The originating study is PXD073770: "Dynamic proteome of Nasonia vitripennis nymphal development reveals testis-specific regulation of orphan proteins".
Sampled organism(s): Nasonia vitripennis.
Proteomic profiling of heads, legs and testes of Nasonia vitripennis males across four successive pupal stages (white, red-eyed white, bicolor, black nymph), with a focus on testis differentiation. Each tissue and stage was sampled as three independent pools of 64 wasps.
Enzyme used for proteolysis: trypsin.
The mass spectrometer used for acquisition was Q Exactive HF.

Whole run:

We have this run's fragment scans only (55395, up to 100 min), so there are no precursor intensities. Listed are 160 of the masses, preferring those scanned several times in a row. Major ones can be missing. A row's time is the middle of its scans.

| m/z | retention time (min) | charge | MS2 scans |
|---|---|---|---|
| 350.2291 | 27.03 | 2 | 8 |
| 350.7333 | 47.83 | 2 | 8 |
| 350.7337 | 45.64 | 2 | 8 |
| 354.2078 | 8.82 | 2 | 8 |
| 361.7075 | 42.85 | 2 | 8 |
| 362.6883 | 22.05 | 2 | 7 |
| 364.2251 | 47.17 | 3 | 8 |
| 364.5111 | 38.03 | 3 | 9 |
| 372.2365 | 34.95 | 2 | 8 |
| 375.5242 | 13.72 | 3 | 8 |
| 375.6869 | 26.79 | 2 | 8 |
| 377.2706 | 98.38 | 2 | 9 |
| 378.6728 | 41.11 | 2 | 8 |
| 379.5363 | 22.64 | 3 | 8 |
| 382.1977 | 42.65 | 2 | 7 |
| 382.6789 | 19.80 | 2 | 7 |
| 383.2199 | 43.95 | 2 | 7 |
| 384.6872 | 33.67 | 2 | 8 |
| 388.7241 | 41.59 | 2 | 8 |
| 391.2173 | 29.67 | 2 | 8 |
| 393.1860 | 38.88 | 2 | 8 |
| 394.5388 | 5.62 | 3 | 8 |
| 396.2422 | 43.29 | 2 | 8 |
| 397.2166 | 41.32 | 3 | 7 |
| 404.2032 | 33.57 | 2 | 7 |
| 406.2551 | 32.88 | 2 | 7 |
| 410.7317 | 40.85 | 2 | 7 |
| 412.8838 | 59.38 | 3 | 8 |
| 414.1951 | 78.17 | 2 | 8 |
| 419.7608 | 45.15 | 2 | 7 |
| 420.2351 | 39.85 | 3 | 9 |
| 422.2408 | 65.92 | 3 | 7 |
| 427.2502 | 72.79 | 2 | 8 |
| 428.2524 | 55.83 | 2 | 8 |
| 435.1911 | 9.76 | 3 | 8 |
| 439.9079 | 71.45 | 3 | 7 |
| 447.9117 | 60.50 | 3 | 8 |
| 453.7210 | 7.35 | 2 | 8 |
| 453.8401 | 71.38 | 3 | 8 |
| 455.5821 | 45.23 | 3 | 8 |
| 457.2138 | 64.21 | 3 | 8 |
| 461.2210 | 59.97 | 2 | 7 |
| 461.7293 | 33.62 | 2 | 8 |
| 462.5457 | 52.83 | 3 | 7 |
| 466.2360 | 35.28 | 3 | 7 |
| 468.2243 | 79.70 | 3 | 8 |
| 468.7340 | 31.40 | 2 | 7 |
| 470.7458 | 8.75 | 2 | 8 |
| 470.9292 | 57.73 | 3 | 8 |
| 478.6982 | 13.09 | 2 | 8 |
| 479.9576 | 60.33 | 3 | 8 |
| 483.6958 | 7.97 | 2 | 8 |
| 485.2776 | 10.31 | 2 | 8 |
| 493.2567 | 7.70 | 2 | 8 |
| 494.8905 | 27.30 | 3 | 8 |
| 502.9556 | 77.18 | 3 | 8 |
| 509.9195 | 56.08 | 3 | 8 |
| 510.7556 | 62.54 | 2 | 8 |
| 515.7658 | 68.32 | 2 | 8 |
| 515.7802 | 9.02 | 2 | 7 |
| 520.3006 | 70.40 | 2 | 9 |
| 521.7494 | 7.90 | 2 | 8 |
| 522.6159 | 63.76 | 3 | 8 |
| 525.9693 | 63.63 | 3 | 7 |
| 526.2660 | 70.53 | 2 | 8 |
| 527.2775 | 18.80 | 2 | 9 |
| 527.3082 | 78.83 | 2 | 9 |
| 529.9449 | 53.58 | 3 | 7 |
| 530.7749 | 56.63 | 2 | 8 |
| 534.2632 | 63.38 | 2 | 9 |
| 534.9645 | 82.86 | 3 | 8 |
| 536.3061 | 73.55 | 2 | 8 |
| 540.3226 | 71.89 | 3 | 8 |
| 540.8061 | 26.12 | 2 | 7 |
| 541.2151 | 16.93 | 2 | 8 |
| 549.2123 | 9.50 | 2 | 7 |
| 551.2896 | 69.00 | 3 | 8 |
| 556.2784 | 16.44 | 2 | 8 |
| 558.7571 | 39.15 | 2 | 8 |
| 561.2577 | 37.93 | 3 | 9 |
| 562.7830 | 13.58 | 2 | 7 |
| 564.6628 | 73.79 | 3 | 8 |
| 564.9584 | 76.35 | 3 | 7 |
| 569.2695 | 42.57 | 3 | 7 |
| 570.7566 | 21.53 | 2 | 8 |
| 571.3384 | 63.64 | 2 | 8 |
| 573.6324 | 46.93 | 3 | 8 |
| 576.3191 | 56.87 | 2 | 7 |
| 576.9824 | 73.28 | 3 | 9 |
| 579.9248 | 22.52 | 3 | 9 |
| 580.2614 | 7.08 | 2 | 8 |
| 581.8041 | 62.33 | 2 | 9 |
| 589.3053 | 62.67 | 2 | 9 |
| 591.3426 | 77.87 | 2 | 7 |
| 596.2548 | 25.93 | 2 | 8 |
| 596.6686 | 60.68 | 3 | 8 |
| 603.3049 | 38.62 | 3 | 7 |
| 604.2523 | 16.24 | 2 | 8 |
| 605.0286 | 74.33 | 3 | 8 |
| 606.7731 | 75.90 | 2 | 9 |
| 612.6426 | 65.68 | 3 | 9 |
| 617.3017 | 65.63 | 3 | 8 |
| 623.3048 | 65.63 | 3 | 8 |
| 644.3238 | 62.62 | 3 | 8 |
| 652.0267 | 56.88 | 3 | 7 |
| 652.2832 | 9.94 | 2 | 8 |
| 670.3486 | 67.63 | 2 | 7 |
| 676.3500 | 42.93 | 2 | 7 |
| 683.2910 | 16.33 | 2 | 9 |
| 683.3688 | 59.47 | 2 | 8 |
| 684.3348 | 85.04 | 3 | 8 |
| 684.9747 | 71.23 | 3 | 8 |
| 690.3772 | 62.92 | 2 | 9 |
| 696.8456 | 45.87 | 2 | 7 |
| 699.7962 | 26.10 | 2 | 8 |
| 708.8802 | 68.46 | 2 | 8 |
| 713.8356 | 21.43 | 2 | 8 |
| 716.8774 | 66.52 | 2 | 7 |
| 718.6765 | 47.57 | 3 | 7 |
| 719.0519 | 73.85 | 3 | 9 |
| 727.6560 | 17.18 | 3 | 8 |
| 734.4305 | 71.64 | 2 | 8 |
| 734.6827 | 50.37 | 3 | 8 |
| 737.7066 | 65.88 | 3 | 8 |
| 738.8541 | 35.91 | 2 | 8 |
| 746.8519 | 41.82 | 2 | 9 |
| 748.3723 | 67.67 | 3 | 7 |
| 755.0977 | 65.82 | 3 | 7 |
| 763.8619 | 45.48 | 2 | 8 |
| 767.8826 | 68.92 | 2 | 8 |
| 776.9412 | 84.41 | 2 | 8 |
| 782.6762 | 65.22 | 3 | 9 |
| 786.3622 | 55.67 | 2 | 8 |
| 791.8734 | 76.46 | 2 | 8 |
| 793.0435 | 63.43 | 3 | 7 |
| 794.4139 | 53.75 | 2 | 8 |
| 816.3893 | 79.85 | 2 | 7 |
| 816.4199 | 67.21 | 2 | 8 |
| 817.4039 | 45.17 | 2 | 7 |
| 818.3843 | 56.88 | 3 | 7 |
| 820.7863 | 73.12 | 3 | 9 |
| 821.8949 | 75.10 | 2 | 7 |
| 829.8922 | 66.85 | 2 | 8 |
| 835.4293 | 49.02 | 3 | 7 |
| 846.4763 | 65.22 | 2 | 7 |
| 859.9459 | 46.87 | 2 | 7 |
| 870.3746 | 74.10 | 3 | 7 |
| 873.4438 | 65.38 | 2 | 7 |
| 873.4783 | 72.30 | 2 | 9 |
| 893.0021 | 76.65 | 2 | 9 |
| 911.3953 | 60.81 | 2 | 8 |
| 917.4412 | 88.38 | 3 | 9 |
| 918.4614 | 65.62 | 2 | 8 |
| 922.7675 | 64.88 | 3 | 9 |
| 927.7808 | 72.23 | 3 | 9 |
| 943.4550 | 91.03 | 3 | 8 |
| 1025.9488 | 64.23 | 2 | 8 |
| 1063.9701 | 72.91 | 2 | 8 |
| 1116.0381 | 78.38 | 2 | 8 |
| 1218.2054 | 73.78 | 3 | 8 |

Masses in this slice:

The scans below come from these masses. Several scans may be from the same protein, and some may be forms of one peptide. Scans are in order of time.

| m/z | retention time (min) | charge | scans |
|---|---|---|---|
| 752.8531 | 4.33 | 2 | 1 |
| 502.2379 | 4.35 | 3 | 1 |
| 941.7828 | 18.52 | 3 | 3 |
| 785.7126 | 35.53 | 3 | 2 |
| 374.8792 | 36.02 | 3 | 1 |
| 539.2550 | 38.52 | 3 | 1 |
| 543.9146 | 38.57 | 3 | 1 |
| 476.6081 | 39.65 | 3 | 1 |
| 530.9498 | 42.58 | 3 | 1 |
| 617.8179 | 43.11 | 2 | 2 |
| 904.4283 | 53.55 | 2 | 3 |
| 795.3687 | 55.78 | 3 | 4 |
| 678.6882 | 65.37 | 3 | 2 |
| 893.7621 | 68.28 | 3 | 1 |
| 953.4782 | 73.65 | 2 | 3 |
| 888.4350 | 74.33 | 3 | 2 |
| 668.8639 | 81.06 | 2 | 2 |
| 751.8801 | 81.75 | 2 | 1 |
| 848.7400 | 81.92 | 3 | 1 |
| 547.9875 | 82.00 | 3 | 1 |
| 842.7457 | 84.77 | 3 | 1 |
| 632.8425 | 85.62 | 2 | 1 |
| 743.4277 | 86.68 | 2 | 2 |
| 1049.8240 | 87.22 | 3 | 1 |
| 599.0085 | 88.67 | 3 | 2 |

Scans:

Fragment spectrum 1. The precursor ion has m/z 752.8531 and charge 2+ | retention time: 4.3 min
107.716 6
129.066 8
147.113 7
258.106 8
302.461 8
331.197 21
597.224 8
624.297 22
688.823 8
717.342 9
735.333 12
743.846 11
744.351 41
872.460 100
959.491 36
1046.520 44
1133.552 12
First choice: AGENSSSPSNSRPSK
Confidence in the match: 0.99
Protein: Uncharacterized protein (A0A7M7LUL0)
Peaks accounted for: {"y1": 147.113, "y3": 331.197, "y8": 872.460, "y9": 959.491, "y10": 1046.520, "y11": 1133.552, "y12(2+)": 624.297, "y13(2+)": 688.823, "y14(2+)": 717.342, "b2": 129.066, "b3": 258.106, "p-H2O(2+)": 743.846, "p-NH3(2+)": 744.351}

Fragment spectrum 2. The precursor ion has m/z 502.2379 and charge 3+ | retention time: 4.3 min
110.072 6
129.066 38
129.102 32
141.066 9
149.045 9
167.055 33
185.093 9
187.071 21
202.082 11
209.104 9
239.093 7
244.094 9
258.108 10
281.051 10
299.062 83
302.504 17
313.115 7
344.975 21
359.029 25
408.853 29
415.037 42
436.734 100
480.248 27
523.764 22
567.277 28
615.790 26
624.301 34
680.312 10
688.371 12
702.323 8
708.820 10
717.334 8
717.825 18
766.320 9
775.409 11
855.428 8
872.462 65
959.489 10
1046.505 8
The same neutral mass as scan 1, at another charge and at about the same time. Shared peaks include that scan's b2, b3, y8, y9, y12(2+) and y14(2+).
First choice: AGENSSSPSNSRPSK
Confidence in the match: 0.99
Protein: Uncharacterized protein (A0A7M7LUL0)
Peaks accounted for: {"y6": 688.371, "y7": 775.409, "y8": 872.462, "y8(2+)": 436.734, "y9": 959.489, "y9(2+)": 480.248, "y10(2+)": 523.764, "y11(2+)": 567.277, "y12(2+)": 624.301, "y14(2+)": 717.334, "b2": 129.066, "b3": 258.108, "y1-H2O": 129.102, "y8-NH3": 855.428, "y12-NH3(2+)": 615.790, "y13-NH3(2+)": 680.312, "y14-NH3(2+)": 708.820, "internal SP": 185.093, "internal GE": 187.071, "internal NS": 202.082, "internal EN": 244.094}

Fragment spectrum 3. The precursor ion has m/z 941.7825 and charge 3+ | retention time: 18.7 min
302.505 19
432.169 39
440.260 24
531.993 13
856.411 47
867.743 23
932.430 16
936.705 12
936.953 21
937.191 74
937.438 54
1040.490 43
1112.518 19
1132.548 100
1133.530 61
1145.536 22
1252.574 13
First choice: SSQEKPSPPSSPPKEDSSSQQSTPPAR
Confidence in the match: 0.60
Protein: Uncharacterized protein (A0A7M7LUL0), if the peptide is right
Peaks accounted for: {"y4": 440.260, "y11": 1145.536, "y16(2+)": 856.411, "y20(2+)": 1040.490, "y22(2+)": 1132.548, "b4": 432.169, "b11": 1112.518, "y24-NH3(2+)": 1252.574}

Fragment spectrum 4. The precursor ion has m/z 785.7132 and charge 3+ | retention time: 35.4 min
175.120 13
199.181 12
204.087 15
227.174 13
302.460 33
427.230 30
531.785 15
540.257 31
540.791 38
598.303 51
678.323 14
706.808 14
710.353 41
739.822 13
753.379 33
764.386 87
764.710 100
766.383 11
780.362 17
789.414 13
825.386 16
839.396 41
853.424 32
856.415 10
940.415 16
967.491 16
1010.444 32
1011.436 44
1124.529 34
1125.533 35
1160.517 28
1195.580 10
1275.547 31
First choice: not identified

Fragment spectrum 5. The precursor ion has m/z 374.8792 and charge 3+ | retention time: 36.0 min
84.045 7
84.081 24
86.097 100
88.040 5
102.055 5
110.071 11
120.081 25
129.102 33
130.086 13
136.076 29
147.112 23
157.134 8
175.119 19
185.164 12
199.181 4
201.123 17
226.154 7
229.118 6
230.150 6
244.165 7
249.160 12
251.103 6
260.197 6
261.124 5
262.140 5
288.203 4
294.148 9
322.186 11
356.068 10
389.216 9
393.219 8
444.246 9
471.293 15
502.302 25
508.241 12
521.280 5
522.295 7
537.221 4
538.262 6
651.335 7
First choice: KPYLLDVM[Oxidation]K
Confidence in the match: 0.99
Protein: Uncharacterized protein (A0A7M7LUL0)
Peaks accounted for: {"y1": 147.112, "y2": 294.148, "y3": 393.219, "y4": 508.241, "b2": 226.154, "b3": 389.216, "b4": 502.302, "y1-H2O": 129.102, "y1-NH3": 130.086, "y2-CH4SO": 230.150, "y4-CH4SO": 444.246, "internal LD-CO": 201.123, "internal LD": 229.118, "internal PY": 261.124, "immonium K-NH3": 84.081, "immonium L/I": 86.097, "immonium D": 88.040, "immonium Y": 136.076}

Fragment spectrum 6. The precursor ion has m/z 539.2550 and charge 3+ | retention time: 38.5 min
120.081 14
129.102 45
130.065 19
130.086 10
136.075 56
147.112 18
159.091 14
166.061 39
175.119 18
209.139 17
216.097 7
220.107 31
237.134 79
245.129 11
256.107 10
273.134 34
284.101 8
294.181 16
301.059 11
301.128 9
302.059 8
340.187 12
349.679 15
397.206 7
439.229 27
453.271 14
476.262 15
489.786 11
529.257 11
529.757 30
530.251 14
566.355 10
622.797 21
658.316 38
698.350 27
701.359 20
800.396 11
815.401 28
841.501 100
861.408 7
First choice: NWAGEDKNYVTYR
Confidence in the match: 0.99
Protein: Uncharacterized protein (A0A7M7LUL0)
Peaks accounted for: {"y1": 175.119, "y3": 439.229, "y5": 701.359, "y6": 815.401, "y10(2+)": 622.797, "y11(2+)": 658.316, "b2": 301.128, "b2-NH3": 284.101, "a2": 273.134, "immonium Y": 136.075, "immonium W": 159.091}

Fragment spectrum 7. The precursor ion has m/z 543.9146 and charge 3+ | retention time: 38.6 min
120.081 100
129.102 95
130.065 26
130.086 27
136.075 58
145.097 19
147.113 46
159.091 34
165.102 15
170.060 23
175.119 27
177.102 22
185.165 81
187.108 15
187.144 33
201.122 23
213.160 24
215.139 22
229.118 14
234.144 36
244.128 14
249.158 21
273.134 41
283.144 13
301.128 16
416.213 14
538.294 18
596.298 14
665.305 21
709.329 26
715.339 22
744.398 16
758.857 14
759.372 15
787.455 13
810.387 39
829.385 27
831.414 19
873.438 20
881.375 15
First choice: none found

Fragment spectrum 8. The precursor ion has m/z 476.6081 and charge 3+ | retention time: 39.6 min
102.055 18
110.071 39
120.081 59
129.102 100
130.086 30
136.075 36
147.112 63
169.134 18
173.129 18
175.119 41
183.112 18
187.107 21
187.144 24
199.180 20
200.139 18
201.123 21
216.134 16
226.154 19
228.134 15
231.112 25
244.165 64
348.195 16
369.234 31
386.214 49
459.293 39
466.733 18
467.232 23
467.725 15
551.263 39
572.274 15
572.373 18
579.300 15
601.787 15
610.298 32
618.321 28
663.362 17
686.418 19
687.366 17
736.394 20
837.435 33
First choice: EFLHTINISKPK at M+1
Confidence in the match: 0.90
Protein: Luciferin 4-monooxygenase (100121299, A0A7M7TDI1)
Peaks accounted for: {"y1": 147.112, "y2": 244.165, "y4": 459.293, "y5": 572.373, "y6": 686.418, "y1-H2O": 129.102, "y1-NH3": 130.086, "y2-H2O": 226.154, "b5-H2O": 610.298, "a1": 102.055, "immonium H": 110.071, "immonium F": 120.081}

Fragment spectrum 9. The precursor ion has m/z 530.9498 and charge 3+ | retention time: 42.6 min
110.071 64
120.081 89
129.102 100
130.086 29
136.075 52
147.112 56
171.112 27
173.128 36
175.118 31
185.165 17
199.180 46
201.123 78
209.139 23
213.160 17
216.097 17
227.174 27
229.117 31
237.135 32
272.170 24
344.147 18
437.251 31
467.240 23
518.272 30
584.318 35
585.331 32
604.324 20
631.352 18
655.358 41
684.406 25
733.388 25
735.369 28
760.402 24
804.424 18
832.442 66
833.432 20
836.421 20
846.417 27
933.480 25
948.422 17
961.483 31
First choice: KIGNTAVM[Oxidation]ELM[Oxidation]VPR
Confidence in the match: 0.90
Protein: Uncharacterized protein (A0A7M7LUL0)
Peaks accounted for: {"y1": 175.118, "y2": 272.170, "y4": 518.272, "y5": 631.352, "y6": 760.402, "b6": 585.331, "b7": 684.406}

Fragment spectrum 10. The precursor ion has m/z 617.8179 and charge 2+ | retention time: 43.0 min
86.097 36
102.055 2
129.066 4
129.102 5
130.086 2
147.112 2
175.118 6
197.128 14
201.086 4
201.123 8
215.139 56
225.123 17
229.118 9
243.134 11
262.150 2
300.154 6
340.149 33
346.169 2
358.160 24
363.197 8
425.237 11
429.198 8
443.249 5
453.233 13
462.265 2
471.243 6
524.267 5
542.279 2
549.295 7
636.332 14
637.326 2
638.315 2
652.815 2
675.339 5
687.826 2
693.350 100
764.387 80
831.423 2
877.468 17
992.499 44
First choice: EIDLAGSSVTSR
Confidence in the match: 0.99
Protein: Uncharacterized protein (A0A7M7LUL0)
Peaks accounted for: {"y1": 175.118, "y2": 262.150, "y3": 363.197, "y4": 462.265, "y5": 549.295, "y6": 636.332, "y7": 693.350, "y8": 764.387, "y9": 877.468, "y10": 992.499, "b2": 243.134, "b3": 358.160, "b4": 471.243, "b5": 542.279, "y3-NH3": 346.169, "y7-H2O": 675.339, "b2-H2O": 225.123, "b3-H2O": 340.149, "b4-H2O": 453.233, "b5-H2O": 524.267, "a1": 102.055, "a2": 215.139, "a4": 443.249, "internal AG": 129.066, "internal VT": 201.123, "internal ID": 229.118, "internal DLA": 300.154, "immonium L/I": 86.097}

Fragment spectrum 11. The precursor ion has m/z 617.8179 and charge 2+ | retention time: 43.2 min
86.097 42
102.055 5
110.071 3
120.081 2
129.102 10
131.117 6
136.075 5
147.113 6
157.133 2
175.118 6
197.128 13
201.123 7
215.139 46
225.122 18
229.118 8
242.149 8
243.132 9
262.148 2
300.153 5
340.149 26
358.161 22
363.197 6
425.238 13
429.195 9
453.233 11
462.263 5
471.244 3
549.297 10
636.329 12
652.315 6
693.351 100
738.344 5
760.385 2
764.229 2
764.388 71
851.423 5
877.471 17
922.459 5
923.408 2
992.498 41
Same precursor as scan 10 and at about the same time. Recurring here: that scan's y3, y4, y5, y6, y7, y8, y9 and y10.
First choice: EIDLAGSSVTSR
Confidence in the match: 0.99
Protein: Uncharacterized protein (A0A7M7LUL0)
Peaks accounted for: {"y1": 175.118, "y2": 262.148, "y3": 363.197, "y4": 462.263, "y5": 549.297, "y6": 636.329, "y7": 693.351, "y8": 764.388, "y9": 877.471, "y10": 992.498, "b2": 243.132, "b3": 358.161, "b4": 471.244, "b2-H2O": 225.122, "b3-H2O": 340.149, "b4-H2O": 453.233, "a1": 102.055, "a2": 215.139, "internal VT": 201.123, "internal ID": 229.118, "internal LAG": 242.149, "internal DLA": 300.153, "immonium L/I": 86.097}

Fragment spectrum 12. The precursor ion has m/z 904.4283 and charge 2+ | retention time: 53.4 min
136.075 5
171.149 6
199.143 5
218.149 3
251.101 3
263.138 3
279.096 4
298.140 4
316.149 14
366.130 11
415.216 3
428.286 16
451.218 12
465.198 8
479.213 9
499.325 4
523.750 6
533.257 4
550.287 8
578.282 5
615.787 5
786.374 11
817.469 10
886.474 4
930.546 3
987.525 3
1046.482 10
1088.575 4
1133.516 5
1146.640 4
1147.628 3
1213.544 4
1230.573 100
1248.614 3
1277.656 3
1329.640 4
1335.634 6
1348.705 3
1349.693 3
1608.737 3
First choice: LSDYVPSPYPNEEAAR
Confidence in the match: 0.90
Protein: Cytochrome c1 (A0A7M7TDP1)
Peaks accounted for: {"y7": 786.374, "y9": 1046.482, "y9(2+)": 523.750, "y10": 1133.516, "y11": 1230.573, "y11(2+)": 615.787, "y12": 1329.640, "b3": 316.149, "b4": 479.213, "b5": 578.282, "y11-NH3": 1213.544, "b3-H2O": 298.140, "a4": 451.218, "a5": 550.287, "internal DY-CO": 251.101, "internal YV": 263.138, "internal DY": 279.096, "internal SDY": 366.130, "internal SDYV": 465.198, "immonium Y": 136.075}

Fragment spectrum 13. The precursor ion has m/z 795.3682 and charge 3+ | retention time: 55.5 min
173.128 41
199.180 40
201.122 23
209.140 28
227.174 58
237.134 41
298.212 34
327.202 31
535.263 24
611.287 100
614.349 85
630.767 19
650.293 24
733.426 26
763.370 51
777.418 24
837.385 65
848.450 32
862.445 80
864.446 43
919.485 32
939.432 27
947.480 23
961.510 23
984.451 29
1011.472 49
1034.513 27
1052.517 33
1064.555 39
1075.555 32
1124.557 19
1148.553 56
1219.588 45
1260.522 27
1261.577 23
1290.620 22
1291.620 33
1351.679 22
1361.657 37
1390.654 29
First choice: RNPENPEFM[Oxidation]ELM[Oxidation]SYPEIQK
Confidence in the match: 0.90
Protein: Uncharacterized protein (A0A7M7LUL0)
Peaks accounted for: {"y5": 614.349, "y6": 777.418, "y7": 864.446, "y8": 1011.472, "y9": 1124.557, "b5": 611.287, "b7": 837.385, "b8": 984.451, "b10": 1260.522, "b10(2+)": 630.767, "y8-CH4SO": 947.480}
Looks chimeric with: ILAAANDADSSSLLAR [z=2] - b2 227.174, b3 298.212, y8 848.450, y9 919.485, y10 1034.513, y11 1148.553, y12 1219.588, y13 1290.620, y14 1361.657

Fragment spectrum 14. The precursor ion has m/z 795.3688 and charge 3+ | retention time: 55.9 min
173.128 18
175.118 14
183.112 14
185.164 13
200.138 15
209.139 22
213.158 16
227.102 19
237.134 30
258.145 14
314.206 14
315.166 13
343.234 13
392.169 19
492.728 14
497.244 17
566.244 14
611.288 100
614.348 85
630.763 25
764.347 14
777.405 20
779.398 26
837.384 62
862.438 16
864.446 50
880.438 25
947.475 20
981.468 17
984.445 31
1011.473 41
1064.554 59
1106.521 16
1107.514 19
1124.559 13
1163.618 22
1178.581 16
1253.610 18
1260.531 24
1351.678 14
Same precursor as scan 13 and at about the same time. Shared peaks include that scan's b8, b10, b10(2+), y5, y6, y7, y8 and y9.
First choice: RNPENPEFM[Oxidation]ELM[Oxidation]SYPEIQK
Confidence in the match: 0.99
Protein: Uncharacterized protein (A0A7M7LUL0)
Peaks accounted for: {"y5": 614.348, "y6": 777.405, "y7": 864.446, "y8": 1011.473, "y9": 1124.559, "y10": 1253.610, "b4": 497.244, "b5": 611.288, "b7": 837.384, "b8": 984.445, "b8(2+)": 492.728, "b9(2+)": 566.244, "b10": 1260.531, "b10(2+)": 630.763, "y2-NH3": 258.145, "y8-CH4SO": 947.475, "y9-NH3": 1107.514, "internal PE": 227.102}

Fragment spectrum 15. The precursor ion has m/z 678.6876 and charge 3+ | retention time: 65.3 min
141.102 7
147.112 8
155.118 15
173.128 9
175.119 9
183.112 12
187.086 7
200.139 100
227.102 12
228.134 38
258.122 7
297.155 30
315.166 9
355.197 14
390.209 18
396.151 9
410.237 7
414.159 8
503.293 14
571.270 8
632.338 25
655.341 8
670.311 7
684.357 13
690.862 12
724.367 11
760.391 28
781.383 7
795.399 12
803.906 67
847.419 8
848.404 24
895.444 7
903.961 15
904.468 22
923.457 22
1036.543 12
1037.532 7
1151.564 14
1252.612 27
First choice: NISLPEKTDLYQELSQR
Confidence in the match: 0.99
Protein: Uncharacterized protein (A0A7M7LUL0)
Peaks accounted for: {"y1": 175.119, "y3": 390.209, "y4": 503.293, "y5": 632.338, "y6": 760.391, "y7": 923.457, "y8": 1036.543, "y9": 1151.564, "y10": 1252.612, "y11(2+)": 690.862, "y13(2+)": 803.906, "y15(2+)": 903.961, "b2": 228.134, "b3": 315.166, "y13-NH3(2+)": 795.399, "y15-NH3(2+)": 895.444, "b3-H2O": 297.155, "b4-H2O": 410.237, "a2": 200.139, "internal PE": 227.102, "internal PEK": 355.197, "internal PEKTD": 571.270, "internal PEKTDL": 684.357, "y15(2+) isotope": 904.468}

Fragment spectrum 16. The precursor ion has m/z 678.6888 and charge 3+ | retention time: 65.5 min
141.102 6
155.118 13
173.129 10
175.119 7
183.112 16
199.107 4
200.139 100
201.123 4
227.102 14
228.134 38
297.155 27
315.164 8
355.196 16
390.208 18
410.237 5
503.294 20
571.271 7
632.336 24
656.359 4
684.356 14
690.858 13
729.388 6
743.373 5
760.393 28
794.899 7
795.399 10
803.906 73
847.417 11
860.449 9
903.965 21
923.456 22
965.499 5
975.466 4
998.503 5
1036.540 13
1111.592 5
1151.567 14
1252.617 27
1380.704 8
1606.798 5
Same precursor as scan 15 and at about the same time. The peaks in common include that scan's y6, y7, y8, y9, y10, y11(2+), y13(2+) and y15(2+).
First choice: NISLPEKTDLYQELSQR
Confidence in the match: 0.99
Protein: Uncharacterized protein (A0A7M7LUL0)
Peaks accounted for: {"y1": 175.119, "y3": 390.208, "y4": 503.294, "y5": 632.336, "y6": 760.393, "y7": 923.456, "y8": 1036.540, "y9": 1151.567, "y10": 1252.617, "y11": 1380.704, "y11(2+)": 690.858, "y13": 1606.798, "y13(2+)": 803.906, "y14(2+)": 860.449, "y15(2+)": 903.965, "b2": 228.134, "b3": 315.164, "b9": 998.503, "b10": 1111.592, "y6-NH3": 743.373, "y13-H2O(2+)": 794.899, "y13-NH3(2+)": 795.399, "b3-H2O": 297.155, "b4-H2O": 410.237, "a2": 200.139, "internal IS-CO": 173.129, "internal IS-H2O": 183.112, "internal PE-CO": 199.107, "internal IS": 201.123, "internal PE": 227.102, "internal PEK": 355.196, "internal PEKTD": 571.271, "internal PEKTDL": 684.356}

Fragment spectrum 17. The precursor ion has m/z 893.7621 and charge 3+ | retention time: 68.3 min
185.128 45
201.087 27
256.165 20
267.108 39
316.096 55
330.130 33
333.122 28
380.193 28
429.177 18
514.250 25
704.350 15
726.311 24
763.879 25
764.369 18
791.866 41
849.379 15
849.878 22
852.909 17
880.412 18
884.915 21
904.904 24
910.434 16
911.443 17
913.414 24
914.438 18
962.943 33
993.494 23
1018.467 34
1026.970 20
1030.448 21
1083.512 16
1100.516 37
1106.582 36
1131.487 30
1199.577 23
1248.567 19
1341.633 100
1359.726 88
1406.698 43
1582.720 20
First choice: ALAEEIQVQDGPNDVGEYFM[Oxidation]RPGK
Confidence in the match: 0.90
Protein: Cytochrome c1 (A0A7M7TDP1)
Peaks accounted for: {"y9": 1100.516, "y10": 1199.577, "y14": 1582.720, "y14(2+)": 791.866, "y15(2+)": 849.379, "y16(2+)": 913.414, "y17(2+)": 962.943, "y18(2+)": 1026.970, "y19(2+)": 1083.512, "b2": 185.128, "b3": 256.165, "b5": 514.250, "y16-NH3(2+)": 904.904, "y18-NH3(2+)": 1018.467, "internal AEE": 330.130, "y15(2+) isotope": 849.878}
Looks chimeric with: QGM[Oxidation]LPLTFANASDYDK [z=2] - b3 333.122, y9 1030.448, y10 1131.487, y12 1341.633

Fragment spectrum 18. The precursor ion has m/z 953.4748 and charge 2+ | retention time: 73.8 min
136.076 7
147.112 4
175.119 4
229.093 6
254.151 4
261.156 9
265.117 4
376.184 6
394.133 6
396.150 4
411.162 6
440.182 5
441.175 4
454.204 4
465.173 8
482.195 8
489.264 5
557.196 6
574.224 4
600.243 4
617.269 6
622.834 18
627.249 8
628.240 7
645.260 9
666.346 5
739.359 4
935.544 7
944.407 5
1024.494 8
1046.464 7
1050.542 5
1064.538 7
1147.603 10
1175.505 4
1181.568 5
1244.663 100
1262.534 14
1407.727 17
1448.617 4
First choice: AANNGAYPPDLSYIVNAR
Confidence in the match: 0.90
Protein: Cytochrome c1 (A0A7M7TDP1)
Peaks accounted for: {"y1": 175.119, "y10": 1147.603, "y11": 1244.663, "y11(2+)": 622.834, "y12": 1407.727, "b5-NH3": 411.162, "b6-NH3": 482.195, "b7-NH3": 645.260, "internal NN": 229.093, "immonium Y": 136.076}

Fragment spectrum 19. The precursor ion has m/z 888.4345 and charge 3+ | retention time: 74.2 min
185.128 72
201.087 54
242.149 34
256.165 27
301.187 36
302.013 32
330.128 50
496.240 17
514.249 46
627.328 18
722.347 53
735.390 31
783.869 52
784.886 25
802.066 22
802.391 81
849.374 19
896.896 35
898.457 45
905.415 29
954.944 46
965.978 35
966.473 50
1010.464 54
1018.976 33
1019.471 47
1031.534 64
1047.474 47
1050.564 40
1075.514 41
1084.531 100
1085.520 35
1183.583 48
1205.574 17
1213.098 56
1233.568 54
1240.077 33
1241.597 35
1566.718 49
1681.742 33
Compared with scan 17, this peptide measures about 15.98 Da lighter. Shared peaks include scan 17's b2, b3 and b5. Moved by the same mass, divided by the ion's charge: that scan's y9 to 1084.531, y10 to 1183.583, y14 to 1566.718, y14(2+) to 783.869, y16(2+) to 905.415.
First choice: ALAEEIQVQDGPNDVGEYFMRPGK
Confidence in the match: 0.99
Protein: Cytochrome c1 (A0A7M7TDP1)
Peaks accounted for: {"y3": 301.187, "y6": 735.390, "y7": 898.457, "y9": 1084.531, "y10": 1183.583, "y14": 1566.718, "y14(2+)": 783.869, "y15": 1681.742, "y16(2+)": 905.415, "y17(2+)": 954.944, "y18(2+)": 1018.976, "y19(2+)": 1075.514, "y22(2+)": 1240.077, "b2": 185.128, "b3": 256.165, "b5": 514.249, "b6": 627.328, "y8-NH3": 1010.464, "y16-NH3(2+)": 896.896, "b5-H2O": 496.240, "internal AE": 201.087, "internal IQ": 242.149, "internal AEE": 330.128, "y18(2+) isotope": 1019.471}

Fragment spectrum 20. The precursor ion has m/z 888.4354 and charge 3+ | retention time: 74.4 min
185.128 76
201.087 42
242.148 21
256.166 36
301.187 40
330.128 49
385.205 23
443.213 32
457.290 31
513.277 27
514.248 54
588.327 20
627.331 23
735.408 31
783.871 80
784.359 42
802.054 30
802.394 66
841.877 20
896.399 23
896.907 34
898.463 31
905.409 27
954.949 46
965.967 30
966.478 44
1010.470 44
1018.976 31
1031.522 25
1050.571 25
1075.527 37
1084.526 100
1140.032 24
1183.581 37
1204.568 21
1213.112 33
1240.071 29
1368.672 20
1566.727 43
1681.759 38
The same precursor as scan 19 and at about the same time. Recurring here: that scan's y14, y14(2+), y15, y16(2+), y17(2+), y18(2+), y19(2+) and y22(2+).
First choice: ALAEEIQVQDGPNDVGEYFMRPGK
Confidence in the match: 0.90
Protein: Cytochrome c1 (A0A7M7TDP1)
Peaks accounted for: {"y3": 301.187, "y4": 457.290, "y5": 588.327, "y6": 735.408, "y7": 898.463, "y9": 1084.526, "y10": 1183.581, "y14": 1566.727, "y14(2+)": 783.871, "y15": 1681.759, "y16(2+)": 905.409, "y17(2+)": 954.949, "y18(2+)": 1018.976, "y19(2+)": 1075.527, "y20(2+)": 1140.032, "y21(2+)": 1204.568, "y22(2+)": 1240.071, "b2": 185.128, "b3": 256.166, "b4": 385.205, "b5": 514.248, "b6": 627.331, "y8-NH3": 1010.470, "y16-H2O(2+)": 896.399, "y16-NH3(2+)": 896.907, "internal AE": 201.087, "internal IQ": 242.148, "internal AEE": 330.128, "internal LAEE": 443.213}

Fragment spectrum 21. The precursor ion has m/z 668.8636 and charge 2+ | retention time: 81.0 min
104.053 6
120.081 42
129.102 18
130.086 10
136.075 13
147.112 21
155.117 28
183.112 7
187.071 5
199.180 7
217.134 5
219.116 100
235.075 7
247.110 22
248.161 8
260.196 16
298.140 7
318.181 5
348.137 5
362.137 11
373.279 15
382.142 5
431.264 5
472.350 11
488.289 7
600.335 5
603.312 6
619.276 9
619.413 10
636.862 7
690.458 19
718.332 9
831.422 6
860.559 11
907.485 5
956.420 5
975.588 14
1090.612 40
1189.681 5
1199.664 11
First choice: M[Oxidation]VDDGLAFVIIK
Confidence in the match: 0.99
Protein: Uncharacterized protein (A0A7M7LUL0)
Peaks accounted for: {"y1": 147.112, "y2": 260.196, "y3": 373.279, "y4": 472.350, "y5": 619.413, "y6": 690.458, "y8": 860.559, "y9": 975.588, "y10": 1090.612, "y11": 1189.681, "b2": 247.110, "b3": 362.137, "y1-H2O": 129.102, "y1-NH3": 130.086, "b2-CH4SO": 183.112, "b3-CH4SO": 298.140, "a2": 219.116, "p-CH4SO(2+)": 636.862, "internal AFV": 318.181, "internal LAFV": 431.264, "immonium M": 104.053, "immonium F": 120.081}

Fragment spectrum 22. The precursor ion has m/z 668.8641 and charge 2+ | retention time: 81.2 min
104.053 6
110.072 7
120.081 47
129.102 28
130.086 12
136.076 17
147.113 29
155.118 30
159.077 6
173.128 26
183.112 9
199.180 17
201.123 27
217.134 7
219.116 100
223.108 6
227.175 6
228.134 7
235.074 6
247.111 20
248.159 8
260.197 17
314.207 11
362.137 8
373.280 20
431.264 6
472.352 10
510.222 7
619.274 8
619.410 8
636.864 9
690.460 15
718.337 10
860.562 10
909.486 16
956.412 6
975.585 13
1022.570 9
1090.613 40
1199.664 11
Same precursor as scan 21 and at about the same time. The peaks in common include that scan's y2, y3, y4, y5, y6, y8, y9 and y10.
First choice: M[Oxidation]VDDGLAFVIIK
Confidence in the match: 0.99
Protein: Uncharacterized protein (A0A7M7LUL0)
Peaks accounted for: {"y1": 147.113, "y2": 260.197, "y3": 373.280, "y4": 472.352, "y5": 619.410, "y6": 690.460, "y8": 860.562, "y9": 975.585, "y10": 1090.613, "b2": 247.111, "b3": 362.137, "y1-H2O": 129.102, "y1-NH3": 130.086, "b2-CH4SO": 183.112, "a2": 219.116, "p-CH4SO(2+)": 636.864, "internal II-CO": 199.180, "internal II": 227.175, "internal LAFV": 431.264, "immonium M": 104.053, "immonium F": 120.081}

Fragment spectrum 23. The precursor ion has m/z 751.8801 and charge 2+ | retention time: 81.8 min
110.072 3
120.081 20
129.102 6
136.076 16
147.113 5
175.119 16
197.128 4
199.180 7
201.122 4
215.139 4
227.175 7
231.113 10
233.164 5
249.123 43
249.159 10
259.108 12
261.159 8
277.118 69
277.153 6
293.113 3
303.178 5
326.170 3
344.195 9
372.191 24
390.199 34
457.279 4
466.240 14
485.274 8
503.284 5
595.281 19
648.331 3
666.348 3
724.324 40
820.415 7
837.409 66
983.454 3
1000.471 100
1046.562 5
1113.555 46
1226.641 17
First choice: EFLLYLEEYQR
Confidence in the match: 0.99
Protein: Uncharacterized protein (A0A7M7LUL0)
Peaks accounted for: {"y1": 175.119, "y2": 303.178, "y3": 466.240, "y4": 595.281, "y5": 724.324, "y6": 837.409, "y7": 1000.471, "y8": 1113.555, "y9": 1226.641, "b2": 277.118, "b3": 390.199, "b4": 503.284, "b5": 666.348, "y7-NH3": 983.454, "b2-H2O": 259.108, "b3-H2O": 372.191, "b4-H2O": 485.274, "a2": 249.123, "internal LL-CO": 199.180, "internal LL": 227.175, "internal FL-CO": 233.164, "internal LY-CO": 249.159, "internal FL": 261.159, "internal LY": 277.153, "internal EY": 293.113, "immonium F": 120.081, "immonium Y": 136.076}

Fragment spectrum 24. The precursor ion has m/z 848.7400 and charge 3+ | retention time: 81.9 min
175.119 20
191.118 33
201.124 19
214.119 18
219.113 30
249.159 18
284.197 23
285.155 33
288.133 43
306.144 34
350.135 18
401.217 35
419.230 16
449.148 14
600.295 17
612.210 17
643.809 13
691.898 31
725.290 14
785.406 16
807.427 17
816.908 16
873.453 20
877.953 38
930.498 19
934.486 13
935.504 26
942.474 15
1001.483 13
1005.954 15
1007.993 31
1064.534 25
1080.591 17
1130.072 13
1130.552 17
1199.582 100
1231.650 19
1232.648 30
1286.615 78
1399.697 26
First choice: AFSIIYDWM[Oxidation]ISPTSESC[Carbamidomethyl]HLLR at M+2
Confidence in the match: 0.65
Alternatives: AFSIIYDW[Oxidation]MISPTSESC[Carbamidomethyl]HLLR at M+2 (0.30)
The doubt is over which residue is modified.
Protein: Uncharacterized protein (A0A7M7LUL0)
Fragments explained for the first candidate: {"y1": 175.119, "y6": 785.406, "y8": 1001.483, "y10": 1199.582, "y10(2+)": 600.295, "y11": 1286.615, "y11(2+)": 643.809, "y12": 1399.697, "y16(2+)": 1005.954, "b2": 219.113, "b3": 306.144, "b4": 419.230, "b3-H2O": 288.133, "b4-H2O": 401.217, "a2": 191.118, "internal SI": 201.124, "internal DWM[Oxidation]": 449.148, "internal YDWM[Oxidation]": 612.210}

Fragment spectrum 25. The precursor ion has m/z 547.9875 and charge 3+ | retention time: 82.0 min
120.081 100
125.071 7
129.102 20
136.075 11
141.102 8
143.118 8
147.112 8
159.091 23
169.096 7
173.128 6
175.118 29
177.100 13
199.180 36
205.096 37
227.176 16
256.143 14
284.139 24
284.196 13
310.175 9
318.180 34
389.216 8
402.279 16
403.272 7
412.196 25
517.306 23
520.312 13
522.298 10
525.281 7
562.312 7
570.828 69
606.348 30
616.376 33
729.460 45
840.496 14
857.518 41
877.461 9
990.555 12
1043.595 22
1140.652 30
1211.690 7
First choice: FGLIAPWQLVDVKR
Confidence in the match: 0.99
Protein: Uncharacterized protein (A0A7M7LUL0)
Peaks accounted for: {"y1": 175.118, "y3": 402.279, "y4": 517.306, "y5": 616.376, "y6": 729.460, "y7": 857.518, "y8": 1043.595, "y8(2+)": 522.298, "y9": 1140.652, "y9(2+)": 570.828, "y10": 1211.690, "y10(2+)": 606.348, "b2": 205.096, "b3": 318.180, "y7-NH3": 840.496, "y9-NH3(2+)": 562.312, "a2": 177.100, "internal AP-CO": 141.102, "internal AP": 169.096, "internal LI-CO": 199.180, "internal LI": 227.176, "internal PW-CO": 256.143, "internal PW": 284.139, "internal GLI": 284.196, "internal PWQ": 412.196, "internal PWQL": 525.281, "immonium F": 120.081, "immonium W": 159.091}

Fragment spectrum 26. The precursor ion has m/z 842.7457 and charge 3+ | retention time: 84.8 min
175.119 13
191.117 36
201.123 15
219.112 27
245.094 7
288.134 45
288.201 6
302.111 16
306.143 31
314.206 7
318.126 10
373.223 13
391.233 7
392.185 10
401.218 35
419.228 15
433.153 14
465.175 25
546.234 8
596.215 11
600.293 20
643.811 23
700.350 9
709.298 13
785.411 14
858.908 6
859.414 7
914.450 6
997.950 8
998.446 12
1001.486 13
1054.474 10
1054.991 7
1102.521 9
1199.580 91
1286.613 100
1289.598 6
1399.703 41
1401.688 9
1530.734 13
First choice: AFSIIYDWMISPTSESC[Carbamidomethyl]HLLR
Confidence in the match: 0.99
Protein: Uncharacterized protein (A0A7M7LUL0)
Peaks accounted for: {"y1": 175.119, "y2": 288.201, "y6": 785.411, "y7": 914.450, "y8": 1001.486, "y9": 1102.521, "y10": 1199.580, "y10(2+)": 600.293, "y11": 1286.613, "y11(2+)": 643.811, "y12": 1399.703, "y12(2+)": 700.350, "y13": 1530.734, "y14(2+)": 858.908, "y16(2+)": 997.950, "b2": 219.112, "b3": 306.143, "b4": 419.228, "b3-H2O": 288.134, "b4-H2O": 401.218, "b18-H2O(2+)": 1054.474, "a2": 191.117, "a4": 391.233, "internal SI": 201.123, "internal DW": 302.111, "internal SII": 314.206, "internal WM": 318.126, "internal DWM": 433.153, "internal YDW": 465.175, "internal DWMI": 546.234, "internal YDWM": 596.215, "y14(2+) isotope": 859.414, "y16(2+) isotope": 998.446}

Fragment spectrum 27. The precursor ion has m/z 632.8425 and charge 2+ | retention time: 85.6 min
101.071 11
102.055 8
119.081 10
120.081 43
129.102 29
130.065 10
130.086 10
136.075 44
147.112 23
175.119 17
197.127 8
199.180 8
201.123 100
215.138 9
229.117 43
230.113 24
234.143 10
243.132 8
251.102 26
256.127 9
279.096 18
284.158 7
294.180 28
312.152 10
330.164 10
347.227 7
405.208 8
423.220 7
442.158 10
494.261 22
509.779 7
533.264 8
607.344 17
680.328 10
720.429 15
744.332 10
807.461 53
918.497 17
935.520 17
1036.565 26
First choice: DLTQSLLAEFK
Confidence in the match: 0.99
Protein: Small ribosomal subunit protein mS39 (100121935, A0A7M7LMC5)
Peaks accounted for: {"y1": 147.112, "y2": 294.180, "y3": 423.220, "y4": 494.261, "y5": 607.344, "y6": 720.429, "y7": 807.461, "y8": 935.520, "y9": 1036.565, "b2": 229.117, "b3": 330.164, "y1-H2O": 129.102, "y1-NH3": 130.086, "y3-H2O": 405.208, "y8-NH3": 918.497, "y9-H2O(2+)": 509.779, "b3-H2O": 312.152, "a2": 201.123, "internal LT-H2O": 197.127, "internal LT": 215.138, "internal TQ": 230.113, "immonium Q": 101.071, "immonium E": 102.055, "immonium F": 120.081}

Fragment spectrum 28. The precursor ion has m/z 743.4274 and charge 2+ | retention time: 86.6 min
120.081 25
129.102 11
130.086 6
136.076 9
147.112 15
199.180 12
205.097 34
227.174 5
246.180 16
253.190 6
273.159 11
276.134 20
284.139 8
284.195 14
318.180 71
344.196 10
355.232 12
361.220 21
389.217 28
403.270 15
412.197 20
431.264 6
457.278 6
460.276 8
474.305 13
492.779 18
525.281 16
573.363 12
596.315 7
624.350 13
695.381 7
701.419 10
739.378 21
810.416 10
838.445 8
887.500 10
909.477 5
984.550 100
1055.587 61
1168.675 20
Relative to scan 25, the neutral mass is about 156.10 Da lighter. Shared peaks include scan 25's b2 and b3. Moved by the same mass: scan 25's y3 to 246.180 (y2 here), y5 to 460.276 (y4 here), y6 to 573.363 (y5 here), y7 to 701.419 (y6 here), y8 to 887.500 (y7 here).
First choice: FGLIAPWQLVDVK
Confidence in the match: 0.99
Protein: Uncharacterized protein (A0A7M7LUL0)
Peaks accounted for: {"y1": 147.112, "y2": 246.180, "y4": 460.276, "y5": 573.363, "y6": 701.419, "y7": 887.500, "y8": 984.550, "y8(2+)": 492.779, "y9": 1055.587, "y10": 1168.675, "b2": 205.097, "b3": 318.180, "b4": 431.264, "y1-H2O": 129.102, "y1-NH3": 130.086, "a4": 403.270, "internal LI-CO": 199.180, "internal LI": 227.174, "internal PW": 284.139, "internal GLI": 284.195, "internal GLIA": 355.232, "internal PWQ": 412.197, "internal PWQL": 525.281, "internal PWQLV": 624.350, "internal PWQLVD": 739.378, "immonium F": 120.081}

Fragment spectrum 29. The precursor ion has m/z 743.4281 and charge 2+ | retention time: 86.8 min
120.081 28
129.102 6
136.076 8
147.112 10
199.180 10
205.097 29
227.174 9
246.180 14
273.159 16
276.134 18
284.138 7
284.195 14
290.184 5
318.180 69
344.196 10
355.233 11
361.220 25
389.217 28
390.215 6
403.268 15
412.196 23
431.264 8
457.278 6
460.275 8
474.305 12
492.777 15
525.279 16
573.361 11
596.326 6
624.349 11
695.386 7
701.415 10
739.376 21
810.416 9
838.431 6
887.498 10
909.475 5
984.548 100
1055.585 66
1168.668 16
Same precursor as scan 28 and at about the same time. The peaks in common include that scan's y4, y5, y6, y7, y8, y8(2+), y9 and y10.
First choice: FGLIAPWQLVDVK
Confidence in the match: 0.99
Protein: Uncharacterized protein (A0A7M7LUL0)
Peaks accounted for: {"y1": 147.112, "y2": 246.180, "y4": 460.275, "y5": 573.361, "y6": 701.415, "y7": 887.498, "y8": 984.548, "y8(2+)": 492.777, "y9": 1055.585, "y10": 1168.668, "b2": 205.097, "b3": 318.180, "b4": 431.264, "y1-H2O": 129.102, "a3": 290.184, "a4": 403.268, "internal LI-CO": 199.180, "internal LI": 227.174, "internal PW": 284.138, "internal GLI": 284.195, "internal GLIA": 355.233, "internal PWQ": 412.196, "internal PWQL": 525.279, "internal PWQLV": 624.349, "internal PWQLVD": 739.376, "immonium F": 120.081}

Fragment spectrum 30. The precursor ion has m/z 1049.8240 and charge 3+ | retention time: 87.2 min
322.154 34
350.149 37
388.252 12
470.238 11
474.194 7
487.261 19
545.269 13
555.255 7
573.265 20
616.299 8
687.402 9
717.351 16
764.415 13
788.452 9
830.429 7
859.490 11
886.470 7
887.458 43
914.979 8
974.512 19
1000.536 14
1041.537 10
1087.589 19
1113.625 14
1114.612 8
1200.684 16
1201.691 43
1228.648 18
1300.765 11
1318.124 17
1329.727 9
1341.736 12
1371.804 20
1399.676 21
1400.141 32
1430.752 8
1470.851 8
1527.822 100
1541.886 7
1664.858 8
First choice: YWYGNQTEDYYHWIDLLGLTEPTNR
Confidence in the match: 0.99
Protein: Uncharacterized protein (A0A7M7LUL0)
Peaks accounted for: {"y4": 487.261, "y5": 616.299, "y6": 717.351, "y7": 830.429, "y8": 887.458, "y9": 1000.536, "y10": 1113.625, "y11": 1228.648, "y12": 1341.736, "y13": 1527.822, "y13(2+)": 764.415, "y14": 1664.858, "y22(2+)": 1318.124, "b2": 350.149, "y4-NH3": 470.238, "a2": 322.154}
Looks chimeric with: VGDGPFPTELLDATGEILQK [z=2] - y3 388.252, b6 573.265, y6 687.402, y7 788.452, y8 859.490, y9 974.512, y11 1200.684, y12 1329.727

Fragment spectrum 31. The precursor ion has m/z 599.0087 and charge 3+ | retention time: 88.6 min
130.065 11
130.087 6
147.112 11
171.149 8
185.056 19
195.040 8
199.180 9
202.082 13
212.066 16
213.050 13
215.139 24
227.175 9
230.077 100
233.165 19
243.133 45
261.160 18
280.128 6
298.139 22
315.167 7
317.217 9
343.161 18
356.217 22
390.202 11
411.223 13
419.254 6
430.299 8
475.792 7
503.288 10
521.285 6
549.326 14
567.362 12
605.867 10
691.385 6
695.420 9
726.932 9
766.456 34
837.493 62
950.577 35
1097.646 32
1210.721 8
First choice: DNILEIFLAAQHLGIK
Confidence in the match: 0.99
Protein: Uncharacterized protein (A0A7M7LUL0)
Peaks accounted for: {"y1": 147.112, "y3": 317.217, "y4": 430.299, "y5": 567.362, "y6": 695.420, "y7": 766.456, "y8": 837.493, "y8(2+)": 419.254, "y9": 950.577, "y9(2+)": 475.792, "y10": 1097.646, "y10(2+)": 549.326, "y11": 1210.721, "y11(2+)": 605.867, "y13(2+)": 726.932, "b2": 230.077, "b3": 343.161, "y1-NH3": 130.087, "b2-H2O": 212.066, "b2-NH3": 213.050, "a2": 202.082, "a3": 315.167, "internal IL-CO": 199.180, "internal LE-CO": 215.139, "internal IL": 227.175, "internal IF-CO": 233.165, "internal LE": 243.133, "internal IF": 261.160, "internal ILE": 356.217, "internal EIF": 390.202, "internal LEIF": 503.288}

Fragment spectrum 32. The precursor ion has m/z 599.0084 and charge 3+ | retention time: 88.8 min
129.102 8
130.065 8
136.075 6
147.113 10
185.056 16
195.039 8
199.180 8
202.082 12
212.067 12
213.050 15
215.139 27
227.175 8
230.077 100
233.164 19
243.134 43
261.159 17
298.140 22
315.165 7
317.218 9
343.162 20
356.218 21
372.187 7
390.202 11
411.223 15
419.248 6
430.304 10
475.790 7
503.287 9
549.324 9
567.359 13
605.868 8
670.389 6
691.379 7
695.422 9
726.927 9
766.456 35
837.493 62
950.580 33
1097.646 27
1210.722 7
Same precursor as scan 31 and at about the same time. Recurring here: scan 31's y8(2+), y9, y9(2+), y10, y10(2+), y11, y11(2+) and y13(2+).
First choice: DNILEIFLAAQHLGIK
Confidence in the match: 0.99
Protein: Uncharacterized protein (A0A7M7LUL0)
Peaks accounted for: {"y1": 147.113, "y3": 317.218, "y4": 430.304, "y5": 567.359, "y6": 695.422, "y7": 766.456, "y8": 837.493, "y8(2+)": 419.248, "y9": 950.580, "y9(2+)": 475.790, "y10": 1097.646, "y10(2+)": 549.324, "y11": 1210.722, "y11(2+)": 605.868, "y12(2+)": 670.389, "y13(2+)": 726.927, "b2": 230.077, "b3": 343.162, "y1-H2O": 129.102, "b2-H2O": 212.067, "b2-NH3": 213.050, "a2": 202.082, "a3": 315.165, "internal IL-CO": 199.180, "internal LE-CO": 215.139, "internal IL": 227.175, "internal IF-CO": 233.164, "internal LE": 243.134, "internal IF": 261.159, "internal ILE": 356.218, "internal EIF": 390.202, "internal LEIF": 503.287}

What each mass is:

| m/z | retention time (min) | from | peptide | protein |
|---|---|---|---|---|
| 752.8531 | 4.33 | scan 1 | AGENSSSPSNSRPSK | Uncharacterized protein (A0A7M7LUL0) |
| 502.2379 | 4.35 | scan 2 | AGENSSSPSNSRPSK | Uncharacterized protein (A0A7M7LUL0) |
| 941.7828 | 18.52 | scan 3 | SSQEKPSPPSSPPKEDSSSQQSTPPAR (uncertain) | Uncharacterized protein (A0A7M7LUL0), if the peptide is right |
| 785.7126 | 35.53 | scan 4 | unlabelled | - |
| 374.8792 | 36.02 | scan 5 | KPYLLDVM[Oxidation]K | Uncharacterized protein (A0A7M7LUL0) |
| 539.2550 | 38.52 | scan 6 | NWAGEDKNYVTYR | Uncharacterized protein (A0A7M7LUL0) |
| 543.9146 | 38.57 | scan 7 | unlabelled | - |
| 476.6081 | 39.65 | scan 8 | EFLHTINISKPK at M+1 | Luciferin 4-monooxygenase (A0A7M7TDI1) |
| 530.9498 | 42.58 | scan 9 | KIGNTAVM[Oxidation]ELM[Oxidation]VPR | Uncharacterized protein (A0A7M7LUL0) |
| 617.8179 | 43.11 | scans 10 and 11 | EIDLAGSSVTSR | Uncharacterized protein (A0A7M7LUL0) |
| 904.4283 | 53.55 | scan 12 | LSDYVPSPYPNEEAAR | Cytochrome c1 (A0A7M7TDP1) |
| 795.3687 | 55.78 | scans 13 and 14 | RNPENPEFM[Oxidation]ELM[Oxidation]SYPEIQK | Uncharacterized protein (A0A7M7LUL0) |
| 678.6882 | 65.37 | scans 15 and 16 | NISLPEKTDLYQELSQR | Uncharacterized protein (A0A7M7LUL0) |
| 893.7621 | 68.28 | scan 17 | ALAEEIQVQDGPNDVGEYFM[Oxidation]RPGK | Cytochrome c1 (A0A7M7TDP1) |
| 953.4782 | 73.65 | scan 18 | AANNGAYPPDLSYIVNAR | Cytochrome c1 (A0A7M7TDP1) |
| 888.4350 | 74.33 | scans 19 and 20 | ALAEEIQVQDGPNDVGEYFMRPGK | Cytochrome c1 (A0A7M7TDP1) |
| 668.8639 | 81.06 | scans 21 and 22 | M[Oxidation]VDDGLAFVIIK | Uncharacterized protein (A0A7M7LUL0) |
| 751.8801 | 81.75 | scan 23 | EFLLYLEEYQR | Uncharacterized protein (A0A7M7LUL0) |
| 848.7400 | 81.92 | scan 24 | AFSIIYDWM[Oxidation]ISPTSESC[Carbamidomethyl]HLLR at M+2 (site uncertain) | Uncharacterized protein (A0A7M7LUL0) |
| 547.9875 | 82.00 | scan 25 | FGLIAPWQLVDVKR | Uncharacterized protein (A0A7M7LUL0) |
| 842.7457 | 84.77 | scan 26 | AFSIIYDWMISPTSESC[Carbamidomethyl]HLLR | Uncharacterized protein (A0A7M7LUL0) |
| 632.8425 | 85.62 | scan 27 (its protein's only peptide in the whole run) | DLTQSLLAEFK | Small ribosomal subunit protein mS39 (A0A7M7LMC5) (rests on one peptide) |
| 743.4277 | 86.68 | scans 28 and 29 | FGLIAPWQLVDVK | Uncharacterized protein (A0A7M7LUL0) |
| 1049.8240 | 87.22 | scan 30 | YWYGNQTEDYYHWIDLLGLTEPTNR | Uncharacterized protein (A0A7M7LUL0) |
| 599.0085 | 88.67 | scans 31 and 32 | DNILEIFLAAQHLGIK | Uncharacterized protein (A0A7M7LUL0) |

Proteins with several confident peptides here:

- Scans 1, 2, 5, 6, 9, 10, 11, 13, 14, 15, 16, 21, 22, 23, 24, 25, 26, 28, 29, 30, 31 and 32: 14 peptides of Uncharacterized protein (A0A7M7LUL0). These scans cover residues 451-467, 506-538, 540-555, 585-598, 653-661, 665-757 and 804-818 of its 1207 residues. Scan 3 may belong here too.
- Scans 12, 17, 18, 19 and 20: 3 peptides of Cytochrome c1 (A0A7M7TDP1). These scans cover residues 128-185 of its 306 residues.